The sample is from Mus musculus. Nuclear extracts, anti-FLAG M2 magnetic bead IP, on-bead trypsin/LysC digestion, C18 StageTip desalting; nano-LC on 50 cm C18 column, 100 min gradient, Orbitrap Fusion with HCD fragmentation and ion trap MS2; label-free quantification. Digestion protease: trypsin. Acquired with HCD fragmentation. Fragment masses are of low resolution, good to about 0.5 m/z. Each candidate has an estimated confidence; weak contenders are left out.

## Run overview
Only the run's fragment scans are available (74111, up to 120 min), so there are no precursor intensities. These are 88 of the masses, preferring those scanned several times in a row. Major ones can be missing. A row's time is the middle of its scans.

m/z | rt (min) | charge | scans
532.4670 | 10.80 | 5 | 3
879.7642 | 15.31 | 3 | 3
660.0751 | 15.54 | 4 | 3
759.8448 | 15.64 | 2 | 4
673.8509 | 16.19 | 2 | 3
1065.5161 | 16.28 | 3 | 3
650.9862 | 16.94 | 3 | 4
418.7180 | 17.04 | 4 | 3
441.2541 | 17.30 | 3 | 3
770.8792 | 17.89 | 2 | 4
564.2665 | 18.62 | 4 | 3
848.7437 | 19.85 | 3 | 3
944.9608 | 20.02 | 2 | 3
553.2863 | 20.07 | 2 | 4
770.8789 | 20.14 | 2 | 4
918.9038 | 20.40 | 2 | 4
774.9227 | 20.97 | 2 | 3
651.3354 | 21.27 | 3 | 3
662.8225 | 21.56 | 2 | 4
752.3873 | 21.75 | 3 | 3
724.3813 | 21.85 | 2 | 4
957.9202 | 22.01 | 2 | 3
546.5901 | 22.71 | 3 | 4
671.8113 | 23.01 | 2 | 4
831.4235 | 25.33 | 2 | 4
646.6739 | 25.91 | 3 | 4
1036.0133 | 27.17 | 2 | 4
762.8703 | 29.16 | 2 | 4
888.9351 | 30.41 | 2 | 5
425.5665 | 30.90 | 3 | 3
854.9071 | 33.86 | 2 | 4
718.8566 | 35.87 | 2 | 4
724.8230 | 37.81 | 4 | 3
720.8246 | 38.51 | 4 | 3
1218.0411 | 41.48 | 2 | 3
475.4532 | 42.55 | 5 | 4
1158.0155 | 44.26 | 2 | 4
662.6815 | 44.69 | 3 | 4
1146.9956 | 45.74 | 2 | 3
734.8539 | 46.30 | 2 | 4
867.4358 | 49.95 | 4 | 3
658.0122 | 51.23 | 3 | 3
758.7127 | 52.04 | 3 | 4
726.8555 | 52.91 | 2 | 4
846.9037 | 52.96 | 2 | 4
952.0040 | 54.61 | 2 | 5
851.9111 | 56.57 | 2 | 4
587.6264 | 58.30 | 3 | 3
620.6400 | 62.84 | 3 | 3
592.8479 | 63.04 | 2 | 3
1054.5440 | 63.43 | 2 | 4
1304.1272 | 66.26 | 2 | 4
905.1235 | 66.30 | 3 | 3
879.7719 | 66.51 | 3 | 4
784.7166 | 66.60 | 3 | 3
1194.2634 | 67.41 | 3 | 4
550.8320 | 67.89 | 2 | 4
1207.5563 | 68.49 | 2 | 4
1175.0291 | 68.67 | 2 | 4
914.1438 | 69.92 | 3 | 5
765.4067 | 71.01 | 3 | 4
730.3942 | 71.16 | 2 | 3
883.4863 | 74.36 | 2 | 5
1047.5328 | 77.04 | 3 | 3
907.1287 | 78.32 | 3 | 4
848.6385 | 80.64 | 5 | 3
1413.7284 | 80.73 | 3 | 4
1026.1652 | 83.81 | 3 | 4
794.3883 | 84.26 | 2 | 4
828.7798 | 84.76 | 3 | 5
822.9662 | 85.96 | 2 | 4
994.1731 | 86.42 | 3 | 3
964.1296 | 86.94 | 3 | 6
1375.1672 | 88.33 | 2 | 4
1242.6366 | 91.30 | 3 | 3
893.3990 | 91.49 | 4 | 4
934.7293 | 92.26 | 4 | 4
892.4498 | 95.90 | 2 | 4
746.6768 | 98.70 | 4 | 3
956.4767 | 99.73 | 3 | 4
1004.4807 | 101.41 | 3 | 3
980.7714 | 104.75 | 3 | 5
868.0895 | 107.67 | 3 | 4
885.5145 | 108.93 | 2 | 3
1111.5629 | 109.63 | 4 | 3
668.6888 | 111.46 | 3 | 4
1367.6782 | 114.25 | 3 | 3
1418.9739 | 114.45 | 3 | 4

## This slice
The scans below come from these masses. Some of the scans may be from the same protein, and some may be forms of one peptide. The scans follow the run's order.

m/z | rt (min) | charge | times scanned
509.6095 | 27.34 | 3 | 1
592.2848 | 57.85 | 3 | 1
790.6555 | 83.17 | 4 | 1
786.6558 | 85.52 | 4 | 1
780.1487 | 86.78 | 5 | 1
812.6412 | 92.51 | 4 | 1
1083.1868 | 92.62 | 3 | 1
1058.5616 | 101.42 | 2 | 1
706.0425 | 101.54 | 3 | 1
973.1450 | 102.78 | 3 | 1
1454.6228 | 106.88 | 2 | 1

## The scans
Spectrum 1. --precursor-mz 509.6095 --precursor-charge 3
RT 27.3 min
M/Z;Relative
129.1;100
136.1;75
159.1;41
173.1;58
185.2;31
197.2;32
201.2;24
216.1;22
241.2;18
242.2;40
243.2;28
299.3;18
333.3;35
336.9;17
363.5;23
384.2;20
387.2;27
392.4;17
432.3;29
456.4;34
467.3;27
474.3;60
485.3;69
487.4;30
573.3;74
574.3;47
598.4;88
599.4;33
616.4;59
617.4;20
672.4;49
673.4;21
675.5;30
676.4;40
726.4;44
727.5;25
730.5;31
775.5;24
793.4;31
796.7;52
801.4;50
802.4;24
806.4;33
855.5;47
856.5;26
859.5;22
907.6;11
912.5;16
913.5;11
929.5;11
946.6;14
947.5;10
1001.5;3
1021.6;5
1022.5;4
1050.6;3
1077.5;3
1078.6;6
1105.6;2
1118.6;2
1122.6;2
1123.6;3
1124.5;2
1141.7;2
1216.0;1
Interpreted peaks: y3 387.2, y4 474.3, y5 573.3, y6 672.4, y6^2+ 336.9, y7 801.4, y8 929.5, b2^2+ 136.1, b3 384.2, b4 485.3, b5 598.4, b6 726.4, b7 855.5, y1-H2O 129.1, y7-H2O^2+ 392.4, y8-NH3 912.5, b4-H2O 467.3, b10-H2O 1122.6, b10-NH3 1123.6, b5 13C 599.4, y6 13C 673.4, b6 13C 727.5, y7 13C 802.4, b7 13C 856.5, y8-NH3 13C 913.5, b10-NH3 13C 1124.5
Candidates, best first:
#1 NRITLQEVVSHCK (confidence 0.99)
Source protein: IQ motif containing GTPase activating protein 3 (Iqgap3, B9EKT6)

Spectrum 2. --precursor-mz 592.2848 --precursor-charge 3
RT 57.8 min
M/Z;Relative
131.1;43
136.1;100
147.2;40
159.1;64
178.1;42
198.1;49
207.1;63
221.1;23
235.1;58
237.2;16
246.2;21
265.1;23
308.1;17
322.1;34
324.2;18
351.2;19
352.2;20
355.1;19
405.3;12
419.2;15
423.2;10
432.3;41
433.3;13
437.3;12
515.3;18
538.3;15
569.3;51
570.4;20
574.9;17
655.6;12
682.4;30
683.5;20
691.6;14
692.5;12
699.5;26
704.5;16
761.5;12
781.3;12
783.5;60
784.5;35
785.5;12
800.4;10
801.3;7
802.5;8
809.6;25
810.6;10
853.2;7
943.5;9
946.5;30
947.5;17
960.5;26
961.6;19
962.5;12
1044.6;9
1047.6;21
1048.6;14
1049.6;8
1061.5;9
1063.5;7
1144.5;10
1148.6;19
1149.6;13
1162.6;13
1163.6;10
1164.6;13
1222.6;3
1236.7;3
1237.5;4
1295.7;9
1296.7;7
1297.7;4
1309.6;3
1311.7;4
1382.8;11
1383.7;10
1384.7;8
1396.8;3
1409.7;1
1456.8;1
Interpreted peaks: y4 538.3, y13 1409.7, b4 423.2, b12 1237.5, b2-H2O 235.1, b4-H2O 405.3
Candidates, best first:
#1 DHIGTKSAEQGLEM[+15.9949]SR (confidence 0.30)
#2 MGPVGAEADENQTVEVK at M+1 (confidence 0.25)
Source protein: Lactase-like protein (Lctl, Q8K1F9), if the peptide is right

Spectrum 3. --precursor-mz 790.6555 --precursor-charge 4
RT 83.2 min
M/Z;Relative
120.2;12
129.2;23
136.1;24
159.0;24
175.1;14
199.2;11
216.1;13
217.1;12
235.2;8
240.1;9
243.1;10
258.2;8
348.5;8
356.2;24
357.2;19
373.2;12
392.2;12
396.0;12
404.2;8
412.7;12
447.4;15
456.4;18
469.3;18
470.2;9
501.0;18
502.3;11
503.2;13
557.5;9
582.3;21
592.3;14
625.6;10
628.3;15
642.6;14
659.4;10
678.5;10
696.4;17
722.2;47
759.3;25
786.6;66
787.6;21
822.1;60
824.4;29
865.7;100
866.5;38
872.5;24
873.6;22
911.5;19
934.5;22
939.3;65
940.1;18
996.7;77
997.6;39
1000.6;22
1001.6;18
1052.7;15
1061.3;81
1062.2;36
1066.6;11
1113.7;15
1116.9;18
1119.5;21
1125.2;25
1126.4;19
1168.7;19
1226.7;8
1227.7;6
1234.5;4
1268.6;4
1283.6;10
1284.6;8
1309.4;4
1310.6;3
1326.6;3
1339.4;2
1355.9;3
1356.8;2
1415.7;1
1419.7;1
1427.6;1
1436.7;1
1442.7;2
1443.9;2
Interpreted peaks: y1 175.1, y3 373.2, y4 502.3, y7 872.5, y8 1000.6, y8^2+ 501.0, y9 1113.7, y9^2+ 557.5, y10 1226.7, y11 1355.9, y12 1442.7, y12^2+ 722.2, y13^2+ 786.6, y14^2+ 822.1, y15^2+ 865.7, y16^2+ 939.3, y17^2+ 996.7, y18^2+ 1061.3, y19^2+ 1125.2, b3 356.2, b4 469.3, b4^2+ 235.2, b5 582.3, b6 696.4, b7 824.4, b7^2+ 412.7, b8 911.5, b8^2+ 456.4, b11 1283.6, b11^2+ 642.6, y11^2+ or b6-H2O 678.5, y6 or b13^2+ 759.3, y20^2+ or b10 1168.7, y10 13C 1227.7, b11 13C 1284.6, y11 13C 1356.8, y12 13C 1443.9
Candidates, best first:
#1 FAHLLNQSQEDFSAESELLKLQEEVVR (confidence 0.99)
Source protein: a variant or close relative of IQ motif containing GTPase activating protein 3 (Iqgap3, B9EKT6)

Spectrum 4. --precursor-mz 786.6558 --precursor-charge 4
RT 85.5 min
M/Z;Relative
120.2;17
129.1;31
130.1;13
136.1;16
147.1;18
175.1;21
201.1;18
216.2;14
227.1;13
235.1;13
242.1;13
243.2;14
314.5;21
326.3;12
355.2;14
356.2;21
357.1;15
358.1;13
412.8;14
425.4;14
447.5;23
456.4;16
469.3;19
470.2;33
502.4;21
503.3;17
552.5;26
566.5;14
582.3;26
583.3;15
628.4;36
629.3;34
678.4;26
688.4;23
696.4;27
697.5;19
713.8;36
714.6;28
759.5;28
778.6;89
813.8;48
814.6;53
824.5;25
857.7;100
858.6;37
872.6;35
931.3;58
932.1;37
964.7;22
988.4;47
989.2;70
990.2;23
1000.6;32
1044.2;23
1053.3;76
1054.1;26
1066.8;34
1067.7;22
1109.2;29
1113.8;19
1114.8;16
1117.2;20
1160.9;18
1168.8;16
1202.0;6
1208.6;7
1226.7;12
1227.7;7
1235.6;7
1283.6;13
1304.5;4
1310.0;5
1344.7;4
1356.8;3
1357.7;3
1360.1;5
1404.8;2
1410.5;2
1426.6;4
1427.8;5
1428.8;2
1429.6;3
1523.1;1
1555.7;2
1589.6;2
Interpreted peaks: y1 175.1, y4 502.4, y7 872.6, y8 1000.6, y9 1113.8, y10 1226.7, y13 1555.7, y13^2+ 778.6, y14^2+ 813.8, y15^2+ 857.7, y16^2+ 931.3, y17^2+ 988.4, y18^2+ 1053.3, y19^2+ 1117.2, y20^2+ 1160.9, b4 469.3, b4^2+ 235.1, b5 582.3, b6 696.4, b7 824.5, b7^2+ 412.8, b8^2+ 456.4, b11 1283.6, y3-H2O 355.2, y10-H2O 1208.6, y18-H2O^2+ 1044.2, b2-H2O 201.1, b3 or y3-NH3 356.2, b6-H2O or y11^2+ 678.4, b13^2+ or y6 759.5, y9 13C 1114.8, y10 13C 1227.7
Candidates, best first:
#1 FAHLLNQSQEDFSAEAELLKLQEEVVR (confidence 0.99)
Source protein: IQ motif containing GTPase activating protein 3 (Iqgap3, B9EKT6)

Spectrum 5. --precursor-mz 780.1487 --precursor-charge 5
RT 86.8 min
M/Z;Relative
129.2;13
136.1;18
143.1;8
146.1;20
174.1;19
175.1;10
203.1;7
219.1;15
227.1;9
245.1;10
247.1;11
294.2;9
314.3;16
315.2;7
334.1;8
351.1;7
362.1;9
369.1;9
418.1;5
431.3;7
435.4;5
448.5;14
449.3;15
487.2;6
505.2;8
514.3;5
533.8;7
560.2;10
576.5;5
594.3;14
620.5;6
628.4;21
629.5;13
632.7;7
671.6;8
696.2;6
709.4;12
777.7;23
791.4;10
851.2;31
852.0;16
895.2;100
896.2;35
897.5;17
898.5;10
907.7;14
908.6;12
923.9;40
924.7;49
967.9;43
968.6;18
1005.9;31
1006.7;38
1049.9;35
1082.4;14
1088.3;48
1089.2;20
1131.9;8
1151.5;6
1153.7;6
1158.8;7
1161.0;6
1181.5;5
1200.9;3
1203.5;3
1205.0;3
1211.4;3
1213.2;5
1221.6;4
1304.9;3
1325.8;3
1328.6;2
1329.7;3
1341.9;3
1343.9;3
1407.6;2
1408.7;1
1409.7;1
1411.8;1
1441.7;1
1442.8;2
Interpreted peaks: y2 294.2, y3 431.3, y4 594.3, y5 709.4, y9 1151.5, y13^2+ 777.7, y14^2+ 851.2, y15^2+ 907.7, y19^2+ 1158.8, y22^2+ 1341.9, y22^3+ 895.2, y23^3+ 923.9, y24^3+ 967.9, y25^3+ 1005.9, y26^3+ 1049.9, y27^3+ 1088.3, b1 174.1, b3 418.1, b4 505.2, b13^2+ 791.4, b20^2+ 1200.9, y1-H2O 129.2, b4-H2O 487.2, a1 146.1, Y immonium 136.1
Candidates, best first:
#1 [+42.0106]-MEDSMDMDMSPLRPQNYLFGCELKADKDYHFK (confidence 0.99)
Source protein: Nucleophosmin (Npm1, Q61937)

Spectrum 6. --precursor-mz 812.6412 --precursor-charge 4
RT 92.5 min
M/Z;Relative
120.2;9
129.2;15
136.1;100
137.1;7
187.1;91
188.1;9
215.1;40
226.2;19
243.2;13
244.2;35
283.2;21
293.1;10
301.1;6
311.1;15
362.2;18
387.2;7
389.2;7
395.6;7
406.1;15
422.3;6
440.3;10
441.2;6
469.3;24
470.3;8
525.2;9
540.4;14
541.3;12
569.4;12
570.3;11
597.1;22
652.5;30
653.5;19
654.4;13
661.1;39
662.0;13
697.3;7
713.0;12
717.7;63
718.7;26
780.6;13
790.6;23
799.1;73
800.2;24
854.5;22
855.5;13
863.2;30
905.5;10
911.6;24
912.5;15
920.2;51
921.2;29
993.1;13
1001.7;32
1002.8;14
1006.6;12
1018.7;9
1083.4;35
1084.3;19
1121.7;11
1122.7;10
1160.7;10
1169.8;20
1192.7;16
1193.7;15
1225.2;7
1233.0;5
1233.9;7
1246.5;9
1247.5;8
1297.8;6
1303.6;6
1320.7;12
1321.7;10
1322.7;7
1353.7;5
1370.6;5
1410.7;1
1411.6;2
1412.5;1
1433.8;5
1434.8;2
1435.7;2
Interpreted peaks: y2 244.2, y4 469.3, y5 540.4, y6 653.5, y7 790.6, y8 905.5, y9 1018.7, y10 1121.7, y11 1192.7, y11^2+ 597.1, y12 1320.7, y12^2+ 661.1, y13 1433.8, y13^2+ 717.7, y14^2+ 799.1, y15^2+ 863.2, y16^2+ 920.2, y17^2+ 1001.7, y21^2+ 1233.0, y22^2+ 1297.8, b2 215.1, b3 362.2, b4 525.2, b10 1246.5, y1-H2O 129.2, y2-H2O 226.2, y12-NH3 1303.6, a2 187.1, y18^2+ or b9 1083.4, F immonium 120.2, Y immonium 136.1, y4 13C 470.3, y11 13C 1193.7, b10 13C 1247.5, y12 13C 1321.7
Candidates, best first:
#1 TIFYEEQGDYYNQYIQACLDHLAPKPK (confidence 0.99)
Source protein: IQ motif containing GTPase activating protein 3 (Iqgap3, B9EKT6)

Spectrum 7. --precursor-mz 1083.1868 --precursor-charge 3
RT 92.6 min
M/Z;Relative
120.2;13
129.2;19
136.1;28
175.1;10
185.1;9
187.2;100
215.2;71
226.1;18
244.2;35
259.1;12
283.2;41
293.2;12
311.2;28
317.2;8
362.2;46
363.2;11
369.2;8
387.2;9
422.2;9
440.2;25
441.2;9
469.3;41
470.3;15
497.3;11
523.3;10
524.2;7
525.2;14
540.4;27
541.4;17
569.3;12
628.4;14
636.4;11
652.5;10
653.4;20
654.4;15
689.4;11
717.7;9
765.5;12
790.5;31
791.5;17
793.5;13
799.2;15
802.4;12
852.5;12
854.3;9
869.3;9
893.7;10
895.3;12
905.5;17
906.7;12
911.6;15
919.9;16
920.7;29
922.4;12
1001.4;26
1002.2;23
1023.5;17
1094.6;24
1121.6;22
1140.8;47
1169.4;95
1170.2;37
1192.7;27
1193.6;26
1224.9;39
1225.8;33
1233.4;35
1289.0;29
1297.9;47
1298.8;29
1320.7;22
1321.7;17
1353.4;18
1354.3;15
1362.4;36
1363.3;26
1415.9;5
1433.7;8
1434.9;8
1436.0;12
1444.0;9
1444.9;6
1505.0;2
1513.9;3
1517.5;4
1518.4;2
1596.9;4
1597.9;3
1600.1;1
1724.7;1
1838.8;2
The same neutral mass as scan 6, in a different charge state and at about the same time. The peaks in common include scan 6's y11, y12, y13, y13^2+, y14^2+, y16^2+, y17^2+ and y21^2+.
Interpreted peaks: y2 244.2, y4 469.3, y5 540.4, y6 653.4, y7 790.5, y8 905.5, y10 1121.6, y11 1192.7, y12 1320.7, y13 1433.7, y13^2+ 717.7, y14 1596.9, y14^2+ 799.2, y16^2+ 919.9, y17^2+ 1001.4, y19^2+ 1140.8, y20^2+ 1169.4, y21^2+ 1233.4, y23^2+ 1362.4, y24^2+ 1444.0, y25^2+ 1517.5, b2 215.2, b3 362.2, b4 525.2, y1-H2O 129.2, y2-H2O 226.1, y5-NH3 523.3, y13-H2O 1415.9, y24-H2O^2+ 1434.9, a2 187.2, a4 497.3, y6-NH3 or b5-H2O 636.4, y22^2+ or b21^2+ 1297.9, F immonium 120.2, Y immonium 136.1, b3 13C 363.2, y4 13C 470.3, y7 13C 791.5, y8 13C 906.7, y12 13C 1321.7, y14 13C 1597.9
Candidates, best first:
#1 TIFYEEQGDYYNQYIQACLDHLAPKPK (confidence 0.99)
Source protein: IQ motif containing GTPase activating protein 3 (Iqgap3, B9EKT6)

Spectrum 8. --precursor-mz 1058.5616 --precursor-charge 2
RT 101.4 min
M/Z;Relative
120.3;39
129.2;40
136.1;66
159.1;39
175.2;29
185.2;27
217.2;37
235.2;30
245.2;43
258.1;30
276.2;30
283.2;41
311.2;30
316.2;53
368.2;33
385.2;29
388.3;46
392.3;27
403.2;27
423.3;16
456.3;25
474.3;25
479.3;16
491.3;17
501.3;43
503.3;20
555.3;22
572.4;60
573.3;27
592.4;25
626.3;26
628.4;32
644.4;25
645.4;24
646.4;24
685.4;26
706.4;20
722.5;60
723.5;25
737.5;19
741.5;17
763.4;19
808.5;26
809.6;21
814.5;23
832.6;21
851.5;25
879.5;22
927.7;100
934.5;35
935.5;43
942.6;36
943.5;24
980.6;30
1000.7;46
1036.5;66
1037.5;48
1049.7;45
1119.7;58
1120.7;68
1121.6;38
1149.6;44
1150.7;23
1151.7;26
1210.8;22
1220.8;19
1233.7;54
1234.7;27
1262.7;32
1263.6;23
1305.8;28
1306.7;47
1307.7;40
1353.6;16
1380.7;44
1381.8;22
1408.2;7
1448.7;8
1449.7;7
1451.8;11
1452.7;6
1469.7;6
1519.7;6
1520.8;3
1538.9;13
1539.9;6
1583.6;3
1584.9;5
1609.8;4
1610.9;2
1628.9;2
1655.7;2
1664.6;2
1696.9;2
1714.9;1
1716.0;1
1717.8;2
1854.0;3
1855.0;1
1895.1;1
Interpreted peaks: y3 388.3, y4 501.3, y5 572.4, y6 685.4, y7 814.5, y8 942.6, y10 1233.7, y11 1380.7, y12 1451.8, y13 1538.9, y14 1609.8, y16 1854.0, y16^2+ 927.7, y2-NH3 258.1, y5-NH3 555.3, b2-H2O 245.2, a2 235.2, a4 479.3, p-H2O^2+ 1049.7, F immonium 120.3, Y immonium 136.1, y5 13C 573.3, y8 13C 943.5, y10 13C 1234.7, y11 13C 1381.8, y12 13C 1452.7, y13 13C 1539.9, y14 13C 1610.9, y16 13C 1855.0
Candidates, best first:
#1 VYPFASAFYQQELALLQK (confidence 0.99)
Source protein: IQ motif containing GTPase activating protein 3 (Iqgap3, B9EKT6)

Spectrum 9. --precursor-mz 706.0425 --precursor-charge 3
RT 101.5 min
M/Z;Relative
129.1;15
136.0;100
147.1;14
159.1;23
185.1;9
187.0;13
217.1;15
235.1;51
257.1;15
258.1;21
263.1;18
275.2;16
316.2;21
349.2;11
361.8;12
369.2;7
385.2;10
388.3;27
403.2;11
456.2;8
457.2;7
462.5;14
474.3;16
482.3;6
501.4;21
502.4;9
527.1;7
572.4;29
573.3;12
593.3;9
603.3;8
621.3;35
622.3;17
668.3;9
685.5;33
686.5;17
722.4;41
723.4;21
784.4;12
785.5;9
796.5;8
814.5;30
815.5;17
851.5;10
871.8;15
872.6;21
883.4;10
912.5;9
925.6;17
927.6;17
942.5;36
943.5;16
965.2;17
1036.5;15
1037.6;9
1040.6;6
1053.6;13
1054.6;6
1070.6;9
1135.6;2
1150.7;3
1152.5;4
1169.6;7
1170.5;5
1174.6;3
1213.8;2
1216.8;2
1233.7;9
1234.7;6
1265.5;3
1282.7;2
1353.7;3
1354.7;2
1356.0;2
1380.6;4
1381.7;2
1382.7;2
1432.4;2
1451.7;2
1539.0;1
The same neutral mass as scan 8, at another charge and at about the same time. The peaks in common include that scan's y5, y6, y7, y8, y10, y11, y13 and y16^2+.
Interpreted peaks: y1 147.1, y2 275.2, y3 388.3, y4 501.4, y5 572.4, y6 685.5, y7 814.5, y8 942.5, y9 1070.6, y10 1233.7, y11 1380.6, y13 1539.0, y16^2+ 927.6, b2 263.1, b8 883.4, b10 1174.6, y1-H2O 129.1, y2-H2O 257.1, y2-NH3 258.1, y8-NH3 925.6, y9-NH3 1053.6, y9-H2O^2+ 527.1, b16-H2O^2+ 912.5, a2 235.1, Y immonium 136.0, y4 13C 502.4, y5 13C 573.3, y6 13C 686.5, y7 13C 815.5, y8 13C 943.5, y9-NH3 13C 1054.6, y10 13C 1234.7, y11 13C 1381.7
Candidates, best first:
#1 VYPFASAFYQQELALLQK (confidence 0.99)
Source protein: IQ motif containing GTPase activating protein 3 (Iqgap3, B9EKT6)

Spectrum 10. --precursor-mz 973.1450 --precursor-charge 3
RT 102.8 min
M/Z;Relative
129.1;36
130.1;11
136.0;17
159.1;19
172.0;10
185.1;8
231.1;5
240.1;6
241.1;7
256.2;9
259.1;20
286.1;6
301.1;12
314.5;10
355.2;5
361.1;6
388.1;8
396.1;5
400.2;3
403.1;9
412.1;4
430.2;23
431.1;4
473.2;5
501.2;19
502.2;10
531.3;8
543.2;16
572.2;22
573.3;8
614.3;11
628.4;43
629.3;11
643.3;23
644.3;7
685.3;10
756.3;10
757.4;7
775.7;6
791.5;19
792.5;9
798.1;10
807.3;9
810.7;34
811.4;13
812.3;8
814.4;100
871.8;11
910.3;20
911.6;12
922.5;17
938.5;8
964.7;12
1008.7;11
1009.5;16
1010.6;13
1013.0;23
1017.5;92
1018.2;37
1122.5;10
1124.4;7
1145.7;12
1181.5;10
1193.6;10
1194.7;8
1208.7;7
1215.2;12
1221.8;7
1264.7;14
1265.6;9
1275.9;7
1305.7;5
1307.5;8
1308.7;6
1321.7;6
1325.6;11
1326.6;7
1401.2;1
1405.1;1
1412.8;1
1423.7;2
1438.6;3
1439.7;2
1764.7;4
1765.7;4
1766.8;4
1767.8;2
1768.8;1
Interpreted peaks: y2 361.1, y4 531.3, b2 259.1, b5^2+ 286.1, b6 628.4, b15^2+ 756.3, b17 1768.8, b2-H2O 241.1, b13-H2O 1321.7, b16-H2O^2+ 811.4, a2 231.1, b22^2+ or b12-H2O 1193.6, W immonium 159.1, b6 13C 629.3
Candidates, best first:
#1 EEIQAGVAVANEKGNEEQTM[+15.9949]LQAVWR at M+1 (confidence 0.35)
Source protein: IQ motif containing GTPase activating protein 3 (Iqgap3, B9EKT6), if the peptide is right

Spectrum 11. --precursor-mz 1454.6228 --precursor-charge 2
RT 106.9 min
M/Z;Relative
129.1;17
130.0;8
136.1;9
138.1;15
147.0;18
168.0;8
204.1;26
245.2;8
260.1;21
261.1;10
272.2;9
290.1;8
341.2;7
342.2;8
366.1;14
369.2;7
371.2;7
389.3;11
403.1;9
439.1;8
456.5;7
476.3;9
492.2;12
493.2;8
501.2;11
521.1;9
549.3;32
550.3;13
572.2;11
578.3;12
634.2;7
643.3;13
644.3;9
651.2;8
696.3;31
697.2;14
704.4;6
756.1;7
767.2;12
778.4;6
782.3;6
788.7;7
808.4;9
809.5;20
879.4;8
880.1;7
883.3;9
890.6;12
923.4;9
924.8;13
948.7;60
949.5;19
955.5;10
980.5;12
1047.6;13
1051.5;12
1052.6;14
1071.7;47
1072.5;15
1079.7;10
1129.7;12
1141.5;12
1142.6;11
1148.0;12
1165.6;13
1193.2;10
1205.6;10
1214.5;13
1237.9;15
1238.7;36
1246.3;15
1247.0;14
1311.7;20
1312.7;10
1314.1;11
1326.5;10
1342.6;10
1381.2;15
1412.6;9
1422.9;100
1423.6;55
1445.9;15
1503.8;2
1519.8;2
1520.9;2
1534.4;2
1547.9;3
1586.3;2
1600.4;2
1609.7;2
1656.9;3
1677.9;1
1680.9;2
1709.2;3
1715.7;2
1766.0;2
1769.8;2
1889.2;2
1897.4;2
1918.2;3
Interpreted peaks: y1 147.0, y2 260.1, y3 389.3, y4 492.2, y5 549.3, y6 696.3, y7 809.5, y10 1214.5, y11 1311.7, y14 1677.9, y16^2+ 948.7, y18^2+ 1071.7, b4 521.1, b6 767.2, y1-H2O 129.1, y3-H2O 371.2, y8-NH3 955.5, b5-H2O 634.2, b7-H2O 880.1, b12-H2O 1423.6, p-H2O^2+ 1445.9, Y immonium 136.1, y5 13C 550.3, y6 13C 697.2, y11 13C 1312.7
Candidates, best first:
#1 [+42.0106]-M[+15.9949]EDSMDMDMSPLRPQNYLFGCELK (confidence 0.90)
#2 [+42.0106]-MEDSM[+15.9949]DMDMSPLRPQNYLFGCELK (confidence 0.05)
Source protein: Nucleophosmin (Npm1, Q61937)

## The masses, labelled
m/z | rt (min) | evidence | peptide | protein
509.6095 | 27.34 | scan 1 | NRITLQEVVSHCK | Iqgap3
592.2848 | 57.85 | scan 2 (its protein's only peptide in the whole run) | DHIGTKSAEQGLEM[+15.9949]SR (only a guess) | Lctl, if the peptide is right (rests on one peptide)
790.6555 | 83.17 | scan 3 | FAHLLNQSQEDFSAESELLKLQEEVVR | a variant or close relative of Iqgap3
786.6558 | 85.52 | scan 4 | FAHLLNQSQEDFSAEAELLKLQEEVVR | Iqgap3
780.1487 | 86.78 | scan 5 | [+42.0106]-MEDSMDMDMSPLRPQNYLFGCELKADKDYHFK | Npm1
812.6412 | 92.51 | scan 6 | TIFYEEQGDYYNQYIQACLDHLAPKPK | Iqgap3
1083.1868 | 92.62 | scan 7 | TIFYEEQGDYYNQYIQACLDHLAPKPK | Iqgap3
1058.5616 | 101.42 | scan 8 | VYPFASAFYQQELALLQK | Iqgap3
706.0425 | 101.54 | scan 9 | VYPFASAFYQQELALLQK | Iqgap3
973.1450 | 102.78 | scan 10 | EEIQAGVAVANEKGNEEQTM[+15.9949]LQAVWR at M+1 (only a guess) | Iqgap3, if the peptide is right
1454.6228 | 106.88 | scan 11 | [+42.0106]-M[+15.9949]EDSMDMDMSPLRPQNYLFGCELK (site uncertain) | Npm1

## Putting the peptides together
- Scans 1, 3, 4, 6, 7, 8 and 9: 5 peptides of IQ motif containing GTPase activating protein 3 (Iqgap3, B9EKT6) or of its close relatives. Scan 10 may belong here too.
- Scans 5 and 11: 2 peptides of Nucleophosmin (Npm1, Q61937). These scans cover residues 1-32 of its 292 residues.